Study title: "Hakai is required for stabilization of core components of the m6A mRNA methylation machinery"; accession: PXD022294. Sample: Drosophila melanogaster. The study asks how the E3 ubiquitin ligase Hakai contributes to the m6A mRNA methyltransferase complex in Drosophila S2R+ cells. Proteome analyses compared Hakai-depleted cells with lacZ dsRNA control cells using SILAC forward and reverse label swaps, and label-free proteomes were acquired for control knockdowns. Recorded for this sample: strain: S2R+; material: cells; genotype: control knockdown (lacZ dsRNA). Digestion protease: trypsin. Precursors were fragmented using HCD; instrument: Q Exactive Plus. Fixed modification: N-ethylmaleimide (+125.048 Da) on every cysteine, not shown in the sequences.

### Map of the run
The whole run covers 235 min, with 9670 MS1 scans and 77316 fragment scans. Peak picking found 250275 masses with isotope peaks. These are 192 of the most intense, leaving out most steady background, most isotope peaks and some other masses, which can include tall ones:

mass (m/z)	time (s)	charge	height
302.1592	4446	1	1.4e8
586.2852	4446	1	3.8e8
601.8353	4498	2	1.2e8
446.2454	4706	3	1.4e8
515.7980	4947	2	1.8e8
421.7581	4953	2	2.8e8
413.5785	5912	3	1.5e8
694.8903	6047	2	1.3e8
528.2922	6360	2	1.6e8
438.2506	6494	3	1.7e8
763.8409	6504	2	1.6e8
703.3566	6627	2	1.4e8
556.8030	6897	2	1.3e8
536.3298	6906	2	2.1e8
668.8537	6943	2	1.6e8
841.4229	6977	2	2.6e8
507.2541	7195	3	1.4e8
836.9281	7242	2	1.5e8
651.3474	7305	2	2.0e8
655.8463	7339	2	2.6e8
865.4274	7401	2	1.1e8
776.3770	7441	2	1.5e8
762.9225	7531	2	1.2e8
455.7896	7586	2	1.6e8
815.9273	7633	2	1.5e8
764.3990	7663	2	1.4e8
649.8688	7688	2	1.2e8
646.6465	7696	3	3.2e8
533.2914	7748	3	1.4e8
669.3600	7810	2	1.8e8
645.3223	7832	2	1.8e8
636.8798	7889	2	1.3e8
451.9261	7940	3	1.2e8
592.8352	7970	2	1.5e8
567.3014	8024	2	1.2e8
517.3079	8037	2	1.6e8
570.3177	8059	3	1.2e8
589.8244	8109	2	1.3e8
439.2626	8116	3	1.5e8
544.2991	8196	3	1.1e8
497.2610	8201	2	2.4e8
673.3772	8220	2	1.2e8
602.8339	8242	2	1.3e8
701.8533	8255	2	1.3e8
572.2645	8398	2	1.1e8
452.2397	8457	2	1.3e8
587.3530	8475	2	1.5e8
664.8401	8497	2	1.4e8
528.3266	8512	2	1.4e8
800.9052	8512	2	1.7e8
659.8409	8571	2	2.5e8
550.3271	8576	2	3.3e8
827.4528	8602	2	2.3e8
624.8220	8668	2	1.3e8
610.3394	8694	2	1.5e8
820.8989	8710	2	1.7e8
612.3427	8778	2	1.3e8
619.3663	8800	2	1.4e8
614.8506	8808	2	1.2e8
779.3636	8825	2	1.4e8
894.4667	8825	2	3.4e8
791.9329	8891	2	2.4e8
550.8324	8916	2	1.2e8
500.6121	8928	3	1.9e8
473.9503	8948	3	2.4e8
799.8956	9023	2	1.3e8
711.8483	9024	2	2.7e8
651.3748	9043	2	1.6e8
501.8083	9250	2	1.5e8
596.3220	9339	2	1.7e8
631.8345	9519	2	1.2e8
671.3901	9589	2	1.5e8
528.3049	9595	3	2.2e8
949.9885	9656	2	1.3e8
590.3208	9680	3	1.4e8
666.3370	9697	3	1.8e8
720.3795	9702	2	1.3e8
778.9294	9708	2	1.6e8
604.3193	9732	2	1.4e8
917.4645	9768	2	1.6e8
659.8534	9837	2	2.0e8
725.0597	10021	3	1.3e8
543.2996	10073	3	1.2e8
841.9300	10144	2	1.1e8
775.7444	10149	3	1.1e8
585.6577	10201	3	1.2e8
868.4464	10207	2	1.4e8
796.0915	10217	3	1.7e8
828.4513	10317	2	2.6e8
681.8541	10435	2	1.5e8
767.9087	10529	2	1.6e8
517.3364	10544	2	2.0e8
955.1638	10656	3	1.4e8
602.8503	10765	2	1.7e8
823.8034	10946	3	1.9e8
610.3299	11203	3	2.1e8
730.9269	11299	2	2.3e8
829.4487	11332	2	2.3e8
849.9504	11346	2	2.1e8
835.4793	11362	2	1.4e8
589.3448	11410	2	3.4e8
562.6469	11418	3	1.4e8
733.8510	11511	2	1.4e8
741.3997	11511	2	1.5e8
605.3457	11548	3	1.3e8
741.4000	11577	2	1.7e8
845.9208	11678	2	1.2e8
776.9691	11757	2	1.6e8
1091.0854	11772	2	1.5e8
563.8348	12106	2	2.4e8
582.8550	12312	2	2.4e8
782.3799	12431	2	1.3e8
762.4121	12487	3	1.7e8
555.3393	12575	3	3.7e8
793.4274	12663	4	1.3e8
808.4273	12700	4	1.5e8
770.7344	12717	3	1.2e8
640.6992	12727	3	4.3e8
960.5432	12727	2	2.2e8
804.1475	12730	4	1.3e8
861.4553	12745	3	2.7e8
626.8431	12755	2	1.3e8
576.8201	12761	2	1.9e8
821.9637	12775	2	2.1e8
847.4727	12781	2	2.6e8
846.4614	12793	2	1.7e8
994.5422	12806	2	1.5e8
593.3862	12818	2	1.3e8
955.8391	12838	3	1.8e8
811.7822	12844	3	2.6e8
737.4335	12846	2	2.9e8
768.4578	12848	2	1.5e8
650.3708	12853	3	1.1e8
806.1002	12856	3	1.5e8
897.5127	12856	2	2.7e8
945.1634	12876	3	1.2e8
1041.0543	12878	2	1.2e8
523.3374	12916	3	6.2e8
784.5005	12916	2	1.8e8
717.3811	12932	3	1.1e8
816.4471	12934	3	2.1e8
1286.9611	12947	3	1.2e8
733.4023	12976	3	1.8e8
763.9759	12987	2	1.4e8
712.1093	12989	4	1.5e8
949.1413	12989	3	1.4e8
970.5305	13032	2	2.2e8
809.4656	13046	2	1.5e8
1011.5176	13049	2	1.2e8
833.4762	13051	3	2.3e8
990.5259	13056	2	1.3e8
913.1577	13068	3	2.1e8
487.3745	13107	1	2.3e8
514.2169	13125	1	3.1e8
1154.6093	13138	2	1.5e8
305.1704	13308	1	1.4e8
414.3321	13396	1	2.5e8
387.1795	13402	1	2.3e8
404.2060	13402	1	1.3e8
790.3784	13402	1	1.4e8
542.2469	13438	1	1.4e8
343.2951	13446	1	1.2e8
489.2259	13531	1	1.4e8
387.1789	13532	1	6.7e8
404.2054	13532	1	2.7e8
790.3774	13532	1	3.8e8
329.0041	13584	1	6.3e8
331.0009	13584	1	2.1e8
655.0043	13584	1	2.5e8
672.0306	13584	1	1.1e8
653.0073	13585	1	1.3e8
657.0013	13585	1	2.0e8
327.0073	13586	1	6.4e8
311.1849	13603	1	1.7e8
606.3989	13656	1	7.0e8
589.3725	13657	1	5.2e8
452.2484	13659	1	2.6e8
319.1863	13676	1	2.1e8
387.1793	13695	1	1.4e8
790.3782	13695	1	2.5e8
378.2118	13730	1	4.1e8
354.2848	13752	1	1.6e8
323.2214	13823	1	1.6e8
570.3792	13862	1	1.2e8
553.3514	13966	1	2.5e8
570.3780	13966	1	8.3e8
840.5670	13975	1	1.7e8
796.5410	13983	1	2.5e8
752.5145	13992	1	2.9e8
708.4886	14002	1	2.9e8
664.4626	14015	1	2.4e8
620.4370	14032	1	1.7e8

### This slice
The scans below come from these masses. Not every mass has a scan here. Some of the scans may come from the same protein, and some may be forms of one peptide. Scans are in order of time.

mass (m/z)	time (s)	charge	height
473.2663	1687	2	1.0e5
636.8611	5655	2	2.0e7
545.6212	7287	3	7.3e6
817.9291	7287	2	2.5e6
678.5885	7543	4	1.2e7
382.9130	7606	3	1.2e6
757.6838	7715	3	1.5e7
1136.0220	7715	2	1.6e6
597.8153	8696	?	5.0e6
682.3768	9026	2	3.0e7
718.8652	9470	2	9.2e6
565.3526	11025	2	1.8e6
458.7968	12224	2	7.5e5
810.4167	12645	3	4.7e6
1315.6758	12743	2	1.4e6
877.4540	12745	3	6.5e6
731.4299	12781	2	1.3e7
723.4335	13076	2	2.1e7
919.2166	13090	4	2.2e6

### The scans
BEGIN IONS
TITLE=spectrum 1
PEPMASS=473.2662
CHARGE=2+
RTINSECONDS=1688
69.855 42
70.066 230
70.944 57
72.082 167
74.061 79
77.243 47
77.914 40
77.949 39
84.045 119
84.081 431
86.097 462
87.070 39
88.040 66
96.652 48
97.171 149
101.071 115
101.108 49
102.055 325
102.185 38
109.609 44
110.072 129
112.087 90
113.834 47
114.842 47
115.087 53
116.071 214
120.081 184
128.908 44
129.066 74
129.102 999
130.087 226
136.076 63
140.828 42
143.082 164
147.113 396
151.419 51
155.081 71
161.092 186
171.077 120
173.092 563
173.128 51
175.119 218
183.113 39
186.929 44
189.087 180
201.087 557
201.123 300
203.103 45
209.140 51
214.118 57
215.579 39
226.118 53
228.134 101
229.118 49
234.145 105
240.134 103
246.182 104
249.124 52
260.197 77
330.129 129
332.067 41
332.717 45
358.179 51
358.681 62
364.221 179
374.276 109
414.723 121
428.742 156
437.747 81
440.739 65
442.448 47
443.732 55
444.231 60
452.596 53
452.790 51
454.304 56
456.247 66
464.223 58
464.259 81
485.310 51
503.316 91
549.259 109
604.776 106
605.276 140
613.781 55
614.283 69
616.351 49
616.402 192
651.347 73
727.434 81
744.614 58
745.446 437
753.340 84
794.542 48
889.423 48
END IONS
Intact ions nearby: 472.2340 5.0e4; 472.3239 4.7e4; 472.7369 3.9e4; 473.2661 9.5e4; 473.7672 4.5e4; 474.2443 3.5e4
Labelled peaks: 147.113 -> y1, 246.182 -> y2, 374.276 -> y3, 503.316 -> y4, 616.402 -> y5, 745.446 -> y6, 437.747 -> y7++, 201.087 -> b2, 330.129 -> b3, 129.102 -> y1-H2O, 130.087 -> y1-NH3, 485.310 -> y4-H2O, 727.434 -> y6-H2O, 364.221 -> y6-H2O++, 428.742 -> y7-H2O++, 173.092 -> a2, 464.259 -> p-H2O++, 72.082 -> imm. V, 84.045 -> imm. E-H2O, 84.081 -> imm. K-NH3, 86.097 -> imm. L/I, 101.108 -> imm. K, 102.055 -> imm. E
Match: AEELEKVK
Certainty: firm

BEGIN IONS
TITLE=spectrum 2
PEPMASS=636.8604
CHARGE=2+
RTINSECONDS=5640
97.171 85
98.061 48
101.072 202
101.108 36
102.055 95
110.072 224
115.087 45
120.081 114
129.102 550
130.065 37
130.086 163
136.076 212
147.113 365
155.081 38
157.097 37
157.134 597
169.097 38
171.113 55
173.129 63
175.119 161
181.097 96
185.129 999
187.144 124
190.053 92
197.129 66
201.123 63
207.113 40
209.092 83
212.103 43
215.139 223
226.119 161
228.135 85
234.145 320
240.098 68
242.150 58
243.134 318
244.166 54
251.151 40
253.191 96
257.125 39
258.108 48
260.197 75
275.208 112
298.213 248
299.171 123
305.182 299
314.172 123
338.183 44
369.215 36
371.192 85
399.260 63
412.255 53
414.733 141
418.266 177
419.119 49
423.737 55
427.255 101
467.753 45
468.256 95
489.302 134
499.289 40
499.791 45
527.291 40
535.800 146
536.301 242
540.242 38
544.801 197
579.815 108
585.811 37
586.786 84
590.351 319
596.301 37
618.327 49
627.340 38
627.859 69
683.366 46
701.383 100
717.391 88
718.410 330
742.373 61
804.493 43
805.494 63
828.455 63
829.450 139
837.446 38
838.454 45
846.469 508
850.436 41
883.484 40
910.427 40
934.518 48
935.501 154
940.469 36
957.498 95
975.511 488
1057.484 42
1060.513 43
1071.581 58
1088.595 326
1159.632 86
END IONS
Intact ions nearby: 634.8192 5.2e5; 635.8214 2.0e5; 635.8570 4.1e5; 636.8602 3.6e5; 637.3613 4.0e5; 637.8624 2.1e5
Labelled peaks: 147.113 -> y1, 234.145 -> y2, 305.182 -> y3, 418.266 -> y4, 489.302 -> y5, 590.351 -> y6, 718.410 -> y7, 846.469 -> y8, 423.737 -> y8++, 975.511 -> y9, 1088.595 -> y10, 544.801 -> y10++, 1159.632 -> y11, 185.129 -> b2, 298.213 -> b3, 427.255 -> b4, 683.366 -> b6, 129.102 -> y1-H2O, 130.086 -> y1-NH3, 701.383 -> y7-NH3, 828.455 -> y8-H2O, 829.450 -> y8-NH3, 414.733 -> y8-H2O++, 957.498 -> y9-H2O, 535.800 -> y10-H2O++, 837.446 -> b8-H2O, 157.134 -> a2, 399.260 -> a4, 627.859 -> p-H2O++, 215.139 -> int. LE-CO, 240.098 -> int. EQ-H2O, 243.134 -> int. LE, 257.125 -> int. QQ, 258.108 -> int. EQ, 314.172 -> int. ALE, 371.192 -> int. LEQ, 101.072 -> imm. Q, 101.108 -> imm. K, 102.055 -> imm. E
Match: LALEQQTALASK
Certainty: firm

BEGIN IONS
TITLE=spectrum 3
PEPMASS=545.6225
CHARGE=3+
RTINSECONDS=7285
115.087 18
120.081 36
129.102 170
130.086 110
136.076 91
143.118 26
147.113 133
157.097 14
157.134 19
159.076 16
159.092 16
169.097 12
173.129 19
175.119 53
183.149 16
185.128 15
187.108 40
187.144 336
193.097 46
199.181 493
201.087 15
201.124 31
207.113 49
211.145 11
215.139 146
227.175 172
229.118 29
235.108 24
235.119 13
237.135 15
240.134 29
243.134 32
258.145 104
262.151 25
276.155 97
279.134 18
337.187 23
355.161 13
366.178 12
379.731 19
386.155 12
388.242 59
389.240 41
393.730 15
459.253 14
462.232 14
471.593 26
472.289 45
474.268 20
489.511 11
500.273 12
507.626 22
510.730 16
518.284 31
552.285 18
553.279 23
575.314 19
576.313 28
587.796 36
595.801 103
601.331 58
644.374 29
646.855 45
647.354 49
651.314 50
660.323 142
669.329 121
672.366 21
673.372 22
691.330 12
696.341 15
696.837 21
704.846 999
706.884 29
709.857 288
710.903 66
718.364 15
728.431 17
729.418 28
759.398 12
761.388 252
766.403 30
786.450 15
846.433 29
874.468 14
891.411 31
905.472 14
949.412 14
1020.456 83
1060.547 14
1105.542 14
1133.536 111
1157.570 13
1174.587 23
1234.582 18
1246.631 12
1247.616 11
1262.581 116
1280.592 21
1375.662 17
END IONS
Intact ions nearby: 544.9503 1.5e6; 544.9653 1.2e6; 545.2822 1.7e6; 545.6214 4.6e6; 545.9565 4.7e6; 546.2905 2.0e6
Labelled peaks: 147.113 -> y1, 276.155 -> y2, 389.240 -> y3, 518.284 -> y4, 718.364 -> y6, 874.468 -> y7, 1060.547 -> y8, 1174.587 -> y9, 587.796 -> y9++, 669.329 -> y10++, 704.846 -> y11++, 227.175 -> b2, 575.314 -> b5, 459.253 -> b7++, 1246.631 -> b10, 129.102 -> y1-H2O, 130.086 -> y1-NH3, 258.145 -> y2-H2O, 500.273 -> y4-H2O, 1157.570 -> y9-NH3, 660.323 -> y10-H2O++, 696.341 -> y11-NH3++, 199.181 -> a2, 157.134 -> int. IA-CO, 185.128 -> int. IA, 201.087 -> int. AE, 207.113 -> int. AY-CO, 215.139 -> int. EL-CO, 235.108 -> int. AY, 243.134 -> int. EL, 462.232 -> int. IAYN, 136.076 -> imm. Y, 159.092 -> imm. W, 696.837 -> y11-NH3++ 13C
Match: IIAYNWRAEELEK
Certainty: firm

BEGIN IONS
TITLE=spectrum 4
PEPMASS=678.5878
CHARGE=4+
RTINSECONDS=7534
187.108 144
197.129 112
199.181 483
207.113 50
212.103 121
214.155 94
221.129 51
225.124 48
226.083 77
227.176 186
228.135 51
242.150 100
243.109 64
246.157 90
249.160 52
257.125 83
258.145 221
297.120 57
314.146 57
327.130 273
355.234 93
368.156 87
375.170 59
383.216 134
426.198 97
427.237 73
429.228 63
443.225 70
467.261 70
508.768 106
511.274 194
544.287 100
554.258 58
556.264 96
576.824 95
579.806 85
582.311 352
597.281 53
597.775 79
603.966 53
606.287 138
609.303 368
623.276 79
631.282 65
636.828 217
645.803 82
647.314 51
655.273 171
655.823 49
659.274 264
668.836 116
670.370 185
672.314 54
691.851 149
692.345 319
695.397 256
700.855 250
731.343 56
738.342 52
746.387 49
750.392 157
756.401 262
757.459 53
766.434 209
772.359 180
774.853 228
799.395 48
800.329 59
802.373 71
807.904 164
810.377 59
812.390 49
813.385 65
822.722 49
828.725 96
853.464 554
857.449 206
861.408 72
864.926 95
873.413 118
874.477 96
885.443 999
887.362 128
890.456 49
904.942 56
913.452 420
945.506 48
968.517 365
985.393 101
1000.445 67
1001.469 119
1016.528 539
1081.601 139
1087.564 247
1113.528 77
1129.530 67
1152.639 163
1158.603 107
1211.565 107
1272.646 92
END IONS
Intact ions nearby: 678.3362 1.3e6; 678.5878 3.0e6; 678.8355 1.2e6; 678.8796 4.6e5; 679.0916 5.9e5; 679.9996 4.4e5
Labelled peaks: 246.157 -> y2, 383.216 -> y3, 511.274 -> y4, 582.311 -> y5, 695.397 -> y6, 766.434 -> y7, 853.464 -> y8, 427.237 -> y8++, 1016.528 -> y9, 508.768 -> y9++, 1087.564 -> y10, 544.287 -> y10++, 1158.603 -> y11, 579.806 -> y11++, 1272.646 -> y12, 636.828 -> y12++, 700.855 -> y13++, 750.392 -> y14++, 807.904 -> y15++, 864.926 -> y16++, 913.452 -> y17++, 609.303 -> y17+++, 828.725 -> y23+++, 227.176 -> b2, 756.401 -> b7, 885.443 -> b8, 443.225 -> b8++, 1211.565 -> b11, 606.287 -> b11++, 655.823 -> b12++, 812.390 -> b15++, 691.851 -> y13-H2O++, 692.345 -> y13-NH3++, 799.395 -> y15-NH3++, 904.942 -> y17-NH3++, 597.281 -> b11-H2O++, 597.775 -> b11-NH3++, 647.314 -> b12-NH3++, 199.181 -> a2, 857.449 -> a8, 212.103 -> int. PN, 228.135 -> int. VQ, 243.109 -> int. QN, 257.125 -> int. NAA, 314.146 -> int. QNA, 327.130 -> int. PND, 426.198 -> int. PNDV, 554.258 -> int. PNDVQ
Match: IIGRDSNEPNDVQNAAYSALAQHAR at M+1
Certainty: firm

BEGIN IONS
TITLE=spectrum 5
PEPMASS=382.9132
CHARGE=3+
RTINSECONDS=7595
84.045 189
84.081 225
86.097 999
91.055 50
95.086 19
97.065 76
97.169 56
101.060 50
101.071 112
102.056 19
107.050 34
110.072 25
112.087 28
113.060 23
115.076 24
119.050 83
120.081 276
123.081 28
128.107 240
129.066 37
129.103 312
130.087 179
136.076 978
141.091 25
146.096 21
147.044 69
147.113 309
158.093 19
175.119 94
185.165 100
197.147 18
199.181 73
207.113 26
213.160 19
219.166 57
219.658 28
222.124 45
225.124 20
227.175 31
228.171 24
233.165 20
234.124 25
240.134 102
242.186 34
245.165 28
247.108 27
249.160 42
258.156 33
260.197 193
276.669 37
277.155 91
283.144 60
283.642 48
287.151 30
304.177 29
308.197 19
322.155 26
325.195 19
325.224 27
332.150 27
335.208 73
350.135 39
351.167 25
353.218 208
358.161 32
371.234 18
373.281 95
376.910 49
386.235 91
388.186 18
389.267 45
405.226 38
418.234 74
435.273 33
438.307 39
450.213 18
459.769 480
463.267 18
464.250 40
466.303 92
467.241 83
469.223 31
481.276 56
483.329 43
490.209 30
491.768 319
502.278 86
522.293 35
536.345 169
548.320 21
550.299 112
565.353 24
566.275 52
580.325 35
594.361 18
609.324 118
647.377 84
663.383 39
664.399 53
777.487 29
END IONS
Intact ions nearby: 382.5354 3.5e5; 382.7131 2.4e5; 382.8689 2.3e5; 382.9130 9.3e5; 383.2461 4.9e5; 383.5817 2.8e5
Labelled peaks: 147.113 -> y1, 260.197 -> y2, 373.281 -> y3, 536.345 -> y4, 664.399 -> y5, 777.487 -> y6, 483.329 -> b4, 129.103 -> y1-H2O, 130.087 -> y1-NH3, 242.186 -> y2-H2O, 647.377 -> y5-NH3, 240.134 -> b2-NH3, 120.081 -> b2-H2O++, 353.218 -> b3-NH3, 466.303 -> b4-NH3, 233.165 -> b4-H2O++, 594.361 -> b5-NH3, 101.071 -> a1, 376.910 -> p-H2O+++, 199.181 -> int. LL-CO, 227.175 -> int. LL, 249.160 -> int. YL-CO, 277.155 -> int. YL, 84.045 -> imm. Q-NH3, 84.081 -> imm. K-NH3, 86.097 -> imm. L/I, 136.076 -> imm. Y
Match: QKLLQYLIK
Certainty: firm

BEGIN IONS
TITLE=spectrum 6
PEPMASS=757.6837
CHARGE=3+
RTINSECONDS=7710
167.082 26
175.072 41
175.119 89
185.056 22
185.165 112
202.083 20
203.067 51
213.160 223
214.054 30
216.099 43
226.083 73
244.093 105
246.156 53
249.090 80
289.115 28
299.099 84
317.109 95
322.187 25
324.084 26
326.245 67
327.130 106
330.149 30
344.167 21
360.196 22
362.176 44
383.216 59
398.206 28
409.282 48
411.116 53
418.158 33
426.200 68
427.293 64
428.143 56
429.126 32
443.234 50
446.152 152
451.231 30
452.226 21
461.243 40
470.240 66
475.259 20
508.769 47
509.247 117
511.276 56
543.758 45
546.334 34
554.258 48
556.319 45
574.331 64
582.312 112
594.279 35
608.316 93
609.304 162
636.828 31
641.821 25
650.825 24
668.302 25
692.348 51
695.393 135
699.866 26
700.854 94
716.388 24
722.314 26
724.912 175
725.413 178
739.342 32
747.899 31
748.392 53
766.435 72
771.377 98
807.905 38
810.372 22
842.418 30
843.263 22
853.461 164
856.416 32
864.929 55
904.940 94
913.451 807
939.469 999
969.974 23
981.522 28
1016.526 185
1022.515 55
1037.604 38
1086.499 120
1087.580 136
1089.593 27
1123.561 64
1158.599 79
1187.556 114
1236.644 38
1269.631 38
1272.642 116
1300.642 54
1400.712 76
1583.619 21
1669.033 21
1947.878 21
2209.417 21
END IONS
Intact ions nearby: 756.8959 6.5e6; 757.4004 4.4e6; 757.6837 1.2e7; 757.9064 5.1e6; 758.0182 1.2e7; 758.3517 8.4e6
Labelled peaks: 175.119 -> y1, 246.156 -> y2, 383.216 -> y3, 511.276 -> y4, 582.312 -> y5, 695.393 -> y6, 766.435 -> y7, 853.461 -> y8, 1016.526 -> y9, 508.769 -> y9++, 1087.580 -> y10, 1158.599 -> y11, 1272.642 -> y12, 636.828 -> y12++, 1400.712 -> y13, 700.854 -> y13++, 807.905 -> y15++, 864.929 -> y16++, 913.451 -> y17++, 203.067 -> b2, 317.109 -> b3, 446.152 -> b4, 692.348 -> y13-NH3++, 856.416 -> y16-NH3++, 904.940 -> y17-NH3++, 185.056 -> b2-H2O, 299.099 -> b3-H2O, 428.143 -> b4-H2O, 429.126 -> b4-NH3, 175.072 -> a2, 289.115 -> a3, 418.158 -> a4, 202.083 -> int. SN, 216.099 -> int. NE-CO, 226.083 -> int. NE-H2O, 244.093 -> int. NE, 327.130 -> int. PND, 426.200 -> int. PNDV, 554.258 -> int. PNDVQ, 668.302 -> int. PNDVQN
Match: DSNEPNDVQNAAYSALAQHAR
Certainty: firm

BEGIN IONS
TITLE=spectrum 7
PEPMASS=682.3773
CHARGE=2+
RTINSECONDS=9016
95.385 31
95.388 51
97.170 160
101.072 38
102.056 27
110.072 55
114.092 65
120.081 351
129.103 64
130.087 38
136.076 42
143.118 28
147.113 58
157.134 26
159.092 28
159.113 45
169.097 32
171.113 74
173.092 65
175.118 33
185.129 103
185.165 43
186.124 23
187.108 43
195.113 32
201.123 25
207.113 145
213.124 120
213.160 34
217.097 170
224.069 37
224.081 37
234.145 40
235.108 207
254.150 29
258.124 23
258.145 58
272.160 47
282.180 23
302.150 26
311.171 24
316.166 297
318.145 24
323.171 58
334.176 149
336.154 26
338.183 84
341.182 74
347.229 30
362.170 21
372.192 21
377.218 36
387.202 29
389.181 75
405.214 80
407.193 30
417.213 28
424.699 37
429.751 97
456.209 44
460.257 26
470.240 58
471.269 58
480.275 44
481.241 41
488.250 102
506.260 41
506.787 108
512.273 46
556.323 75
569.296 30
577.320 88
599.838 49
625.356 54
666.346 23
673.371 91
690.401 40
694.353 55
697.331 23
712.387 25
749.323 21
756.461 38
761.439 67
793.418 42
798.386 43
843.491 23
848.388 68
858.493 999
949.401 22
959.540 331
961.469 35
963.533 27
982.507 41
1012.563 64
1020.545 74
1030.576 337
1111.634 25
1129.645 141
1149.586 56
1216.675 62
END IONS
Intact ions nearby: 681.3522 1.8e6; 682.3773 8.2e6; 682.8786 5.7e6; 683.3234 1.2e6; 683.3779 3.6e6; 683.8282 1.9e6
Labelled peaks: 147.113 -> y1, 234.145 -> y2, 347.229 -> y3, 577.320 -> y5, 690.401 -> y6, 761.439 -> y7, 858.493 -> y8, 429.751 -> y8++, 959.540 -> y9, 480.275 -> y9++, 1030.576 -> y10, 1129.645 -> y11, 1216.675 -> y12, 235.108 -> b2, 334.176 -> b3, 405.214 -> b4, 506.260 -> b5, 129.103 -> y1-H2O, 130.087 -> y1-NH3, 471.269 -> y9-H2O++, 1012.563 -> y10-H2O, 506.787 -> y10-H2O++, 1111.634 -> y11-H2O, 556.323 -> y11-H2O++, 599.838 -> y12-H2O++, 217.097 -> b2-H2O, 316.166 -> b3-H2O, 387.202 -> b4-H2O, 488.250 -> b5-H2O, 207.113 -> a2, 377.218 -> a4, 673.371 -> p-H2O++, 143.118 -> int. VA-CO, 157.134 -> int. AI-CO, 159.113 -> int. SV-CO, 169.097 -> int. PA, 171.113 -> int. VA, 173.092 -> int. AT, 185.129 -> int. AI, 187.108 -> int. SV, 201.123 -> int. LS, 254.150 -> int. VAT-H2O, 258.145 -> int. SVA, 272.160 -> int. VAT, 282.180 -> int. PAI, 341.182 -> int. ATPA, 512.273 -> int. PAITE, 625.356 -> int. PAITEL, 102.056 -> imm. E, 120.081 -> imm. F
Match: FSVATPAITELSK
Certainty: firm

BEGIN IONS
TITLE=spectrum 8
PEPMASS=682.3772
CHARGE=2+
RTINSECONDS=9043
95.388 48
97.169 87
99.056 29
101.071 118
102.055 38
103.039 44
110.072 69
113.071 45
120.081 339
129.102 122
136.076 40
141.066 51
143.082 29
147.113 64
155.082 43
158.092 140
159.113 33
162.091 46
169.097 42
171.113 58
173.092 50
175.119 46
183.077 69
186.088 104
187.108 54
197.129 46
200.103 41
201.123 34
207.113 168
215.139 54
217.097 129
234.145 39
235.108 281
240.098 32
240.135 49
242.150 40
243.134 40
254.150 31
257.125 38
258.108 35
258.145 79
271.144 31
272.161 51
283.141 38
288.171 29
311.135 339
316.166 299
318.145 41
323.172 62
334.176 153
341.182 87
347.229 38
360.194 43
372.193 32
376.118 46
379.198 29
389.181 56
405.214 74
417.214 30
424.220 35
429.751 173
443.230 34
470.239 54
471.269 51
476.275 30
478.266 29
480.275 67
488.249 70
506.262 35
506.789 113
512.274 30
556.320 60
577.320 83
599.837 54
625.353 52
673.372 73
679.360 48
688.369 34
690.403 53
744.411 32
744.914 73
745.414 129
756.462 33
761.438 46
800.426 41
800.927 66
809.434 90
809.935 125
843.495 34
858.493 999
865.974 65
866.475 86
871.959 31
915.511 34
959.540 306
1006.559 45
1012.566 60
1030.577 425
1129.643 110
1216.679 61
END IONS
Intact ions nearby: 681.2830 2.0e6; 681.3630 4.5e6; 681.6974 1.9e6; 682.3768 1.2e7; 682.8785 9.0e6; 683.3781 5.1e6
The same precursor as scan 7 and at about the same time. Shared peaks include scan 7's y7, y8, y8++, y9, y9++, y10, y11 and y12.
Labelled peaks: 147.113 -> y1, 234.145 -> y2, 347.229 -> y3, 476.275 -> y4, 577.320 -> y5, 690.403 -> y6, 761.438 -> y7, 858.493 -> y8, 429.751 -> y8++, 959.540 -> y9, 480.275 -> y9++, 1030.577 -> y10, 1129.643 -> y11, 1216.679 -> y12, 235.108 -> b2, 334.176 -> b3, 405.214 -> b4, 506.262 -> b5, 129.102 -> y1-H2O, 744.411 -> y7-NH3, 471.269 -> y9-H2O++, 1012.566 -> y10-H2O, 506.789 -> y10-H2O++, 556.320 -> y11-H2O++, 599.837 -> y12-H2O++, 217.097 -> b2-H2O, 316.166 -> b3-H2O, 488.249 -> b5-H2O, 207.113 -> a2, 478.266 -> a5, 673.372 -> p-H2O++, 155.082 -> int. AT-H2O, 159.113 -> int. SV-CO, 169.097 -> int. PA, 171.113 -> int. VA, 173.092 -> int. AT, 187.108 -> int. SV, 197.129 -> int. IT-H2O, 201.123 -> int. LS, 215.139 -> int. IT, 240.135 -> int. SVA-H2O, 243.134 -> int. EL, 254.150 -> int. VAT-H2O, 258.145 -> int. SVA, 272.161 -> int. VAT, 341.182 -> int. ATPA, 512.274 -> int. PAITE, 625.353 -> int. PAITEL, 102.055 -> imm. E, 120.081 -> imm. F
Match: FSVATPAITELSK
Certainty: firm

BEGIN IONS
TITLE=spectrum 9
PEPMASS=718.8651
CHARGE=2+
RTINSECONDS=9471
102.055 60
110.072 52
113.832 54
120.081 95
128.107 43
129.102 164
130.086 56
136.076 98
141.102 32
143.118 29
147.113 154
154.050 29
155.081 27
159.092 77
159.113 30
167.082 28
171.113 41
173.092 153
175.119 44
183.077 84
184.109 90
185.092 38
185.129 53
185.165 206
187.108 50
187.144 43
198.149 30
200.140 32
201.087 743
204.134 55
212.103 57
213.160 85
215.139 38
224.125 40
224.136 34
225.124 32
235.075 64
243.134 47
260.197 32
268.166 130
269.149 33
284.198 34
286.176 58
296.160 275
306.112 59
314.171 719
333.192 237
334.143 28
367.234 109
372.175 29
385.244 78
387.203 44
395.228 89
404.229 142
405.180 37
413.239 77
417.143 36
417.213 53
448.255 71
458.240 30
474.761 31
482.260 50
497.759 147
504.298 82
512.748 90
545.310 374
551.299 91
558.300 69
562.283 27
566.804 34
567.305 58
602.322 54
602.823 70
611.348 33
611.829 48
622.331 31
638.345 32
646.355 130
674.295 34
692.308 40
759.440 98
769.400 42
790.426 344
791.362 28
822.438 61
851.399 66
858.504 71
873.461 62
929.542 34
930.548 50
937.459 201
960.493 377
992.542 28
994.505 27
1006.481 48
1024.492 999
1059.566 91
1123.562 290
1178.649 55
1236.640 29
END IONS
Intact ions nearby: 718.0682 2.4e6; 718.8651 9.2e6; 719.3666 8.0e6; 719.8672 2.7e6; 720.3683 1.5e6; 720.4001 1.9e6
Labelled peaks: 147.113 -> y1, 333.192 -> y2, 404.229 -> y3, 551.299 -> y4, 622.331 -> y5, 790.426 -> y7, 937.459 -> y8, 1024.492 -> y9, 512.748 -> y9++, 1123.562 -> y10, 562.283 -> y10++, 1236.640 -> y11, 201.087 -> b2, 314.171 -> b3, 413.239 -> b4, 129.102 -> y1-H2O, 130.086 -> y1-NH3, 387.203 -> y3-NH3, 873.461 -> y8-CH4SO, 960.493 -> y9-CH4SO, 1006.481 -> y9-H2O, 1059.566 -> y10-CH4SO, 183.077 -> b2-H2O, 296.160 -> b3-H2O, 395.228 -> b4-H2O, 482.260 -> b5-H2O, 822.438 -> b9-CH4SO, 102.055 -> a1, 173.092 -> a2, 286.176 -> a3, 385.244 -> a4, 159.113 -> int. VS-CO, 185.129 -> int. AL, 185.165 -> int. LV-CO, 187.108 -> int. VS, 213.160 -> int. LV, 235.075 -> int. SM[Oxidation], 284.198 -> int. ALV, 306.112 -> int. SM[Oxidation]A, 334.143 -> int. VSM[Oxidation], 405.180 -> int. VSM[Oxidation]A, 120.081 -> imm. F, 159.092 -> imm. W
Match: EALVSM[Oxidation]APAFAWK
Certainty: firm
Looks chimeric with: NPPAKPTLETTAAVLTPPFGK, 3+, precursor 717.40. Ions: 204.134 -> y2, 212.103 -> b2, 448.255 -> y4, 545.310 -> y5, 646.355 -> y6, 759.440 -> y7, 858.504 -> y8, 929.542 -> y9

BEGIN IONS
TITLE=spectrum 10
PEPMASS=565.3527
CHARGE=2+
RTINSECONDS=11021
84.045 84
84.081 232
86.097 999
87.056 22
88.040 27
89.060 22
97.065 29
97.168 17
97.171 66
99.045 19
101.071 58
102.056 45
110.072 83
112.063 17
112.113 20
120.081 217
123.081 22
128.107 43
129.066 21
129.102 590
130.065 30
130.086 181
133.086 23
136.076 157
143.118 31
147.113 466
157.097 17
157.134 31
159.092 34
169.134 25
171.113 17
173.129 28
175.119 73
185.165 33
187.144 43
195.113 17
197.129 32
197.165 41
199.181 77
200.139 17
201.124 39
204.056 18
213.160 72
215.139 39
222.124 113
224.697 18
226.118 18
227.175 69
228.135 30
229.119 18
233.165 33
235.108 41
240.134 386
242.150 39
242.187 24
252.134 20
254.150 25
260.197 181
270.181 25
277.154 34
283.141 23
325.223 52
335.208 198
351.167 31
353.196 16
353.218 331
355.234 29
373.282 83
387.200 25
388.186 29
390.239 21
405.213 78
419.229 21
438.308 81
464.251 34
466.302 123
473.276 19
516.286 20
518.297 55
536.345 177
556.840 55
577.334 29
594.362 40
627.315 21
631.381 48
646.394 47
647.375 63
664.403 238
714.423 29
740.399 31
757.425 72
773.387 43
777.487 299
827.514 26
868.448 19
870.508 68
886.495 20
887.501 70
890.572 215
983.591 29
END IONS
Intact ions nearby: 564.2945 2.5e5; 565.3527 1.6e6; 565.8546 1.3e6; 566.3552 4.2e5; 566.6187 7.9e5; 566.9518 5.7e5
Relative to scan 5, the neutral mass is about 17.03 Da lighter. Shared peaks include scan 5's y1, y2, y3, y4, y5 and y6. Moved by the same mass: that scan's b4 to 466.302.
Labelled peaks: 147.113 -> y1, 260.197 -> y2, 373.282 -> y3, 536.345 -> y4, 664.403 -> y5, 777.487 -> y6, 890.572 -> y7, 240.134 -> b2, 353.218 -> b3, 466.302 -> b4, 594.362 -> b5, 757.425 -> b6, 870.508 -> b7, 983.591 -> b8, 129.102 -> y1-H2O, 130.086 -> y1-NH3, 242.187 -> y2-H2O, 647.375 -> y5-NH3, 222.124 -> b2-H2O, 335.208 -> b3-H2O, 577.334 -> b5-NH3, 740.399 -> b6-NH3, 84.045 -> a1, 325.223 -> a3, 438.308 -> a4, 556.840 -> p-NH3++, 199.181 -> int. LL-CO, 227.175 -> int. LL, 242.150 -> int. LQ, 277.154 -> int. YL, 355.234 -> int. LLQ, 390.239 -> int. YLI, 405.213 -> int. LQY, 518.297 -> int. LLQY, 84.081 -> imm. K-NH3, 86.097 -> imm. L/I, 101.071 -> imm. Q, 136.076 -> imm. Y
Match: [Gln->pyro-Glu]-QKLLQYLIK
Certainty: firm

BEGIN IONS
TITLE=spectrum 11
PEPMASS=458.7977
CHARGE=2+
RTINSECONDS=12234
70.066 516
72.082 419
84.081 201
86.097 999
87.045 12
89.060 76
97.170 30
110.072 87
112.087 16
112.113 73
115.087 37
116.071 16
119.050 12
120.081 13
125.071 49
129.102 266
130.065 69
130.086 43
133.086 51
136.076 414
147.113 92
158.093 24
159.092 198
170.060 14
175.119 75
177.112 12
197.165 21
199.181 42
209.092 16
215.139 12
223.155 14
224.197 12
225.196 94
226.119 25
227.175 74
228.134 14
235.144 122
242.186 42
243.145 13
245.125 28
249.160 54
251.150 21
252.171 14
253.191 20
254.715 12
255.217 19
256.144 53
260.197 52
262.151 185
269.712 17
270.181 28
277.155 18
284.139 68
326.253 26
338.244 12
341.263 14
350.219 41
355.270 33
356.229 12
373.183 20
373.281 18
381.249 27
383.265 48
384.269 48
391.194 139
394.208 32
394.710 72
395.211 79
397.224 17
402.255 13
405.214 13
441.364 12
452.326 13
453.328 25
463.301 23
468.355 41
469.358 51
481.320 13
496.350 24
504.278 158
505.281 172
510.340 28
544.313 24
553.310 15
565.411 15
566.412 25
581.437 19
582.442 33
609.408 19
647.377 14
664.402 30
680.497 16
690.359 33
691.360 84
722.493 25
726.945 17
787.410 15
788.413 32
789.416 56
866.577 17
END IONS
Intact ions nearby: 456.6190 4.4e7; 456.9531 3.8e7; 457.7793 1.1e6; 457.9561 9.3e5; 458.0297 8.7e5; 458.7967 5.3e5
Against scan 5, this peptide measures about 230.14 Da lighter. The peaks in common include that scan's y1, y2, y3 and y5. Moved by the same mass: scan 5's b4 to 253.191 (b2 here).
Labelled peaks: 147.113 -> y1, 260.197 -> y2, 373.281 -> y3, 664.402 -> y5, 253.191 -> b2, 381.249 -> b3, 544.313 -> b4, 129.102 -> y1-H2O, 130.086 -> y1-NH3, 242.186 -> y2-H2O, 355.270 -> y3-H2O, 647.377 -> y5-NH3, 112.113 -> a1, 225.196 -> a2, 405.214 -> int. LQY, 84.081 -> imm. K-NH3, 86.097 -> imm. L/I, 136.076 -> imm. Y
Match: [Delta:H(2)C(2)]-LLQYLIK
Certainty: fair

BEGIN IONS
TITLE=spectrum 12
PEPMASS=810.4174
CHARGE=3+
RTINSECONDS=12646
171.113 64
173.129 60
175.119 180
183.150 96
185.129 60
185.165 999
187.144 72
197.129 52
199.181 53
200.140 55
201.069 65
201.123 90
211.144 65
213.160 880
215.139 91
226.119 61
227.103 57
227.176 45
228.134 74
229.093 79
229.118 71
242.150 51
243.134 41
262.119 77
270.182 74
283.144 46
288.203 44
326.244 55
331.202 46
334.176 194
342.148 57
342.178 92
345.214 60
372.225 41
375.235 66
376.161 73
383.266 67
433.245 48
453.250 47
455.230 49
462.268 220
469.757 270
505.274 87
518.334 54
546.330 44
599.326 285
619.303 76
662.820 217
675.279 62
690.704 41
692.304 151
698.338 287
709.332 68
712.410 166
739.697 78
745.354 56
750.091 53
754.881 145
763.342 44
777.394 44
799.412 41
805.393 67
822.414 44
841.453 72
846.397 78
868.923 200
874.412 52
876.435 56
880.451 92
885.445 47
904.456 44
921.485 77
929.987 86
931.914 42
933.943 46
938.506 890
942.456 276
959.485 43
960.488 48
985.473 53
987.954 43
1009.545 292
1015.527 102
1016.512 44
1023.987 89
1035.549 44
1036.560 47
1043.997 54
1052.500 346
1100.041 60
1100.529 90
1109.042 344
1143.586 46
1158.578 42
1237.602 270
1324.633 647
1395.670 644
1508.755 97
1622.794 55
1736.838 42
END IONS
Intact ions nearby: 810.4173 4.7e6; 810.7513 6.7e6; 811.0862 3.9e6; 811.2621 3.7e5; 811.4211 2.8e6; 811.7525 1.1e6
Labelled peaks: 175.119 -> y1, 288.203 -> y2, 375.235 -> y3, 462.268 -> y4, 599.326 -> y5, 712.410 -> y6, 841.453 -> y7, 938.506 -> y8, 469.757 -> y8++, 1009.545 -> y9, 505.274 -> y9++, 1237.602 -> y10, 619.303 -> y10++, 1324.633 -> y11, 662.820 -> y11++, 1395.670 -> y12, 698.338 -> y12++, 1508.755 -> y13, 754.881 -> y13++, 1622.794 -> y14, 1736.838 -> y15, 868.923 -> y15++, 942.456 -> y16++, 1023.987 -> y17++, 1052.500 -> y18++, 1109.042 -> y19++, 739.697 -> y19+++, 1158.578 -> y20++, 213.160 -> b2, 326.244 -> b3, 383.266 -> b4, 546.330 -> b5, 921.485 -> b8, 933.943 -> y16-NH3++, 1100.041 -> y19-H2O++, 1100.529 -> y19-NH3++, 904.456 -> b8-NH3, 185.165 -> a2, 518.334 -> a5, 171.113 -> int. LG, 173.129 -> int. SI-CO, 185.129 -> int. LA, 200.140 -> int. NL-CO, 201.123 -> int. SI, 215.139 -> int. EL-CO, 227.103 -> int. PE, 228.134 -> int. NL, 229.093 -> int. NN, 243.134 -> int. EL, 262.119 -> int. FN, 270.182 -> int. VLG, 334.176 -> int. LGY, 342.178 -> int. NNL, 376.161 -> int. FNN, 433.245 -> int. VLGY
Match: LVLGYFNNLASCAPELHSSIR
Certainty: firm

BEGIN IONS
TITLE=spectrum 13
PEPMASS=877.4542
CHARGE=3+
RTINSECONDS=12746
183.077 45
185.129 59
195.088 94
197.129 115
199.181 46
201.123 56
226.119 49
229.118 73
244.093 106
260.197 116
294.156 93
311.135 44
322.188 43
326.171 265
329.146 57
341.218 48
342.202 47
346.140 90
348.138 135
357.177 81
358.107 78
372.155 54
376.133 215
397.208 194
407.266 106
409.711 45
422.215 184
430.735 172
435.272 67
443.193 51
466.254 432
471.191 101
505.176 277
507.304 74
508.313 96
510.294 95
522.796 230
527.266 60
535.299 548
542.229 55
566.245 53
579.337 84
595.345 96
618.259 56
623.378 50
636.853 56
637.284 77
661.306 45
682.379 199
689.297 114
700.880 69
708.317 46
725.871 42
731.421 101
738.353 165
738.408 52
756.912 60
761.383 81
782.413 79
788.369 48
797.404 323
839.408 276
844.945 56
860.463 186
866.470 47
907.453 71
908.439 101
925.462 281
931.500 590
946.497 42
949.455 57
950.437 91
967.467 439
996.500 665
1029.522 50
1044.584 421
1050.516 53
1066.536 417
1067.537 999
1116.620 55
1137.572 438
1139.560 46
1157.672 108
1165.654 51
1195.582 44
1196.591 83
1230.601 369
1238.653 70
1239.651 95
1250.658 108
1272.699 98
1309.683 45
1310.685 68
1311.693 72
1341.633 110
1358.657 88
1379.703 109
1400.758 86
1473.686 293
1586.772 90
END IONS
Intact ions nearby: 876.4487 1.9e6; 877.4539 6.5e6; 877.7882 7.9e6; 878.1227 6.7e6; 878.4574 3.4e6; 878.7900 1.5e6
Labelled peaks: 260.197 -> y2, 407.266 -> y3, 508.313 -> y4, 595.345 -> y5, 682.379 -> y6, 797.404 -> y7, 925.462 -> y8, 996.500 -> y9, 1067.537 -> y10, 1230.601 -> y11, 1358.657 -> y12, 1473.686 -> y13, 1586.772 -> y14, 195.088 -> b2, 294.156 -> b3, 422.215 -> b4, 535.299 -> b5, 731.421 -> b7, 860.463 -> b8, 430.735 -> b8++, 931.500 -> b9, 466.254 -> b9++, 1044.584 -> b10, 522.796 -> b10++, 1157.672 -> b11, 579.337 -> b11++, 1272.699 -> b12, 636.853 -> b12++, 1400.758 -> b13, 700.880 -> b13++, 782.413 -> b14++, 907.453 -> y8-H2O, 908.439 -> y8-NH3, 1050.516 -> y10-NH3, 1341.633 -> y12-NH3, 507.304 -> a5, 185.129 -> int. AL, 197.129 -> int. PV, 201.123 -> int. VE-CO, 229.118 -> int. VE, 244.093 -> int. DQ, 326.171 -> int. PVE, 341.218 -> int. VQI, 342.202 -> int. LLD, 357.177 -> int. LDQ, 397.208 -> int. PVEA, 510.294 -> int. PVEAL, 623.378 -> int. PVEALL
Match: GHVQIPVEALLDQYAAQDSSTFLK
Certainty: firm

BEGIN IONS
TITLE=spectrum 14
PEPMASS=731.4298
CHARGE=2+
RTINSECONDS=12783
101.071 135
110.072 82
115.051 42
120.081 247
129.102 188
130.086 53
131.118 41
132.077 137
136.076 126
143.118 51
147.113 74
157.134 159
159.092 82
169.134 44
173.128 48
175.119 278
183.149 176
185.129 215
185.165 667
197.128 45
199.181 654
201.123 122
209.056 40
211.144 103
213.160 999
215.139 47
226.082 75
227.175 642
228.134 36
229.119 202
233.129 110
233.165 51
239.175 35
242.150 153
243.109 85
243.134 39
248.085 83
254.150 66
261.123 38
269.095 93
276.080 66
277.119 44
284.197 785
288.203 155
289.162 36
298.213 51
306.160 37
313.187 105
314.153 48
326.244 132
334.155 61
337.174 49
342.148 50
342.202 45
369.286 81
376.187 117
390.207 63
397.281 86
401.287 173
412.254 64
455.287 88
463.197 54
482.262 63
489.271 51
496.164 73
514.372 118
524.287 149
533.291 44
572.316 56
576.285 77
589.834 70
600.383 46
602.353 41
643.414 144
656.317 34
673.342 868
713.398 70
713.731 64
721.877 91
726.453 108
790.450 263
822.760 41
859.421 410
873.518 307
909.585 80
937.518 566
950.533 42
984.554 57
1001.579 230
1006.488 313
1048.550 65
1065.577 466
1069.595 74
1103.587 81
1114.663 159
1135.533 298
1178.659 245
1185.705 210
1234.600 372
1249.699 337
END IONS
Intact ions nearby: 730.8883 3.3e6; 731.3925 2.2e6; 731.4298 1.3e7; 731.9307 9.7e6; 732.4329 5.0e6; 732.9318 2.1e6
Labelled peaks: 175.119 -> y1, 288.203 -> y2, 401.287 -> y3, 514.372 -> y4, 643.414 -> y5, 790.450 -> y6, 937.518 -> y7, 1065.577 -> y8, 533.291 -> y8++, 1178.659 -> y9, 589.834 -> y9++, 1249.699 -> y10, 213.160 -> b2, 284.197 -> b3, 397.281 -> b4, 726.453 -> y6-CH4SO, 873.518 -> y7-CH4SO, 1001.579 -> y8-CH4SO, 1048.550 -> y8-NH3, 524.287 -> y8-H2O++, 1114.663 -> y9-CH4SO, 1185.705 -> y10-CH4SO, 185.165 -> a2, 369.286 -> a4, 298.213 -> int. LAL, 313.187 -> int. ALQ, 101.071 -> imm. Q, 120.081 -> imm. F
Match: VLALQFM[Oxidation]ELLLR
Certainty: firm

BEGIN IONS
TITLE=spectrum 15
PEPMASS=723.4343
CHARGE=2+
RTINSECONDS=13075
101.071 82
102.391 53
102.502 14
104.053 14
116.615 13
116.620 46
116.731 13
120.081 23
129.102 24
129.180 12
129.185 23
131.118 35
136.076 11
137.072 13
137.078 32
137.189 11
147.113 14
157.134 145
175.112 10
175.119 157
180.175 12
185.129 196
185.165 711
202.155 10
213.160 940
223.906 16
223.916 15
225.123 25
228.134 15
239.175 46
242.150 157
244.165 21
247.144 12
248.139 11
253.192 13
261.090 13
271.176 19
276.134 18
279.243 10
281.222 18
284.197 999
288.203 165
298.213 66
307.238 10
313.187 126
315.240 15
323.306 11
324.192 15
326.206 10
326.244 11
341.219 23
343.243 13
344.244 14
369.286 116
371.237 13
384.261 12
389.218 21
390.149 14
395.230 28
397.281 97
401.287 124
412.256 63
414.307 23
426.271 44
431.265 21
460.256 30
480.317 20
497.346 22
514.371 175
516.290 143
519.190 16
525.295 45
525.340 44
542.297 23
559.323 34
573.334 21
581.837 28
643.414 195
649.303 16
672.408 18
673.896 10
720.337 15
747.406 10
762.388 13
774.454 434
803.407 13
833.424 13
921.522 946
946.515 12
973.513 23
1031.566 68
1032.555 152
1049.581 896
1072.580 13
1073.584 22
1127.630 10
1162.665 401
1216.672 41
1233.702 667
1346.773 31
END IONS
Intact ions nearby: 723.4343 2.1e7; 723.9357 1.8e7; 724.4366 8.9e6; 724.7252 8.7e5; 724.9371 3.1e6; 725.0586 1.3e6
Relative to scan 14, the neutral mass is about 15.99 Da lighter. Shared peaks include that scan's b2, b3, b4, y1, y2, y3, y4 and y5. Shifted by that mass, divided by the ion's charge: scan 14's y6 to 774.454, y7 to 921.522, y8 to 1049.581, y8++ to 525.295, y9 to 1162.665.
Labelled peaks: 175.119 -> y1, 288.203 -> y2, 401.287 -> y3, 514.371 -> y4, 643.414 -> y5, 774.454 -> y6, 921.522 -> y7, 1049.581 -> y8, 525.295 -> y8++, 1162.665 -> y9, 581.837 -> y9++, 1233.702 -> y10, 673.896 -> y11++, 213.160 -> b2, 284.197 -> b3, 397.281 -> b4, 525.340 -> b5, 672.408 -> b6, 271.176 -> y2-NH3, 384.261 -> y3-NH3, 497.346 -> y4-NH3, 1031.566 -> y8-H2O, 1032.555 -> y8-NH3, 516.290 -> y8-H2O++, 1216.672 -> y10-NH3, 185.165 -> a2, 369.286 -> a4, 157.134 -> int. LA-CO, 185.129 -> int. LA, 242.150 -> int. LQ, 248.139 -> int. QF-CO, 261.090 -> int. ME, 276.134 -> int. QF, 298.213 -> int. LAL, 313.187 -> int. ALQ, 389.218 -> int. LQF, 426.271 -> int. LALQ, 460.256 -> int. ALQF, 101.071 -> imm. Q, 104.053 -> imm. M, 120.081 -> imm. F
Match: VLALQFMELLLR
Certainty: firm

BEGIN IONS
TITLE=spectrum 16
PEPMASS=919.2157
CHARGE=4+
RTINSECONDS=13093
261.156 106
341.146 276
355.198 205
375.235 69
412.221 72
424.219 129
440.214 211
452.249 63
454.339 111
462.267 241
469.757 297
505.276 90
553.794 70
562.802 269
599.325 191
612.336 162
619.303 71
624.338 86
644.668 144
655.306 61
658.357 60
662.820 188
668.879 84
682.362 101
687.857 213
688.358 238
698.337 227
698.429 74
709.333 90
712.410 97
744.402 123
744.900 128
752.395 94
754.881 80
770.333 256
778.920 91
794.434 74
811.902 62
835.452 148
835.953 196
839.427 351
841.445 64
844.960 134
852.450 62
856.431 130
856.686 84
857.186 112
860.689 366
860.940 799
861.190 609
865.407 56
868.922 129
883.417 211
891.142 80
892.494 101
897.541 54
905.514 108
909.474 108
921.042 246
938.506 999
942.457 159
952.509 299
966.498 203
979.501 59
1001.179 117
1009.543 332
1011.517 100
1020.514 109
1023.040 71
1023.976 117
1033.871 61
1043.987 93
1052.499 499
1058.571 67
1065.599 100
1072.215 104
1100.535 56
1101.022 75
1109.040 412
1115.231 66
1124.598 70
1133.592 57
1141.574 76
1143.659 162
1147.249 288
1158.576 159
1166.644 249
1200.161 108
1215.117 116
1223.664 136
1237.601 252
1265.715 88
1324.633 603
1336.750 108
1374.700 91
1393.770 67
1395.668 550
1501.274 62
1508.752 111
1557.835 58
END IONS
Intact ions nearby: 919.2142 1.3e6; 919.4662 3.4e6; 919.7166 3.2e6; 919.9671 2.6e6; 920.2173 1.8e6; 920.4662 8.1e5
Against scan 12, this peptide measures about 1244.60 Da heavier. Recurring here: scan 12's y12++, y13, y13++, y15++, y16++, y18++, y19++ and y20++.
Labelled peaks: 375.235 -> y3, 462.267 -> y4, 599.325 -> y5, 712.410 -> y6, 841.445 -> y7, 938.506 -> y8, 469.757 -> y8++, 1009.543 -> y9, 505.276 -> y9++, 1237.601 -> y10, 619.303 -> y10++, 1324.633 -> y11, 662.820 -> y11++, 1395.668 -> y12, 698.337 -> y12++, 1508.752 -> y13, 754.881 -> y13++, 811.902 -> y14++, 868.922 -> y15++, 942.457 -> y16++, 1052.499 -> y18++, 1109.040 -> y19++, 1158.576 -> y20++, 1215.117 -> y21++, 1033.871 -> y27+++, 1072.215 -> y28+++, 1147.249 -> y30+++, 860.689 -> y30++++, 1100.535 -> b29+++, 412.221 -> y7-H2O++, 1043.987 -> y18-NH3++, 341.146 -> int. PQD, 440.214 -> int. PQDV, 454.339 -> int. LKLV, 655.306 -> int. PQDVSQ, 860.940 -> y30++++ 13C, 861.190 -> y30++++ 13C2
Match: SFPQDVSQDLKLVLGYFNNLASCAPELHSSIR
Certainty: firm

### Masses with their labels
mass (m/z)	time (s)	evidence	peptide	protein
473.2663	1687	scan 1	AEELEKVK	CG8858
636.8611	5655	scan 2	LALEQQTALASK	CG8858
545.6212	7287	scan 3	IIAYNWRAEELEK	CG8858
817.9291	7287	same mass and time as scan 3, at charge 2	IIAYNWRAEELEK	CG8858
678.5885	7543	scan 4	IIGRDSNEPNDVQNAAYSALAQHAR at M+1	CG8858
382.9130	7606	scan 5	QKLLQYLIK	CG8858
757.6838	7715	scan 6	DSNEPNDVQNAAYSALAQHAR	CG8858
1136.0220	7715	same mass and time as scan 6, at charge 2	DSNEPNDVQNAAYSALAQHAR	CG8858
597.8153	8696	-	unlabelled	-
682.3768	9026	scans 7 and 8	FSVATPAITELSK	CG8858
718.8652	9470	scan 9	EALVSM[Oxidation]APAFAWK	CG8858
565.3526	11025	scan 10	[Gln->pyro-Glu]-QKLLQYLIK	CG8858
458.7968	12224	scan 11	[Delta:H(2)C(2)]-LLQYLIK (uncertain)	CG8858, if the peptide is right
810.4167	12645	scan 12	LVLGYFNNLASCAPELHSSIR	CG8858
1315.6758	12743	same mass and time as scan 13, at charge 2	GHVQIPVEALLDQYAAQDSSTFLK	CG8858
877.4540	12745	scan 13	GHVQIPVEALLDQYAAQDSSTFLK	CG8858
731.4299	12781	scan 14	VLALQFM[Oxidation]ELLLR	CG8858
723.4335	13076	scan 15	VLALQFMELLLR	CG8858
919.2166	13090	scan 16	SFPQDVSQDLKLVLGYFNNLASCAPELHSSIR	CG8858

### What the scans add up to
- Scans 1, 2, 3, 4, 5, 6, 7, 8, 9, 10, 12, 13, 14, 15 and 16: 12 peptides of Proteasome-associated protein ECM29 homolog (CG8858, Q9V677). These scans cover residues 69-92, 106-117, 200-214, 244-256, 297-305, 335-346 and 367-436 of its 1890 residues. Scan 11 may belong here too.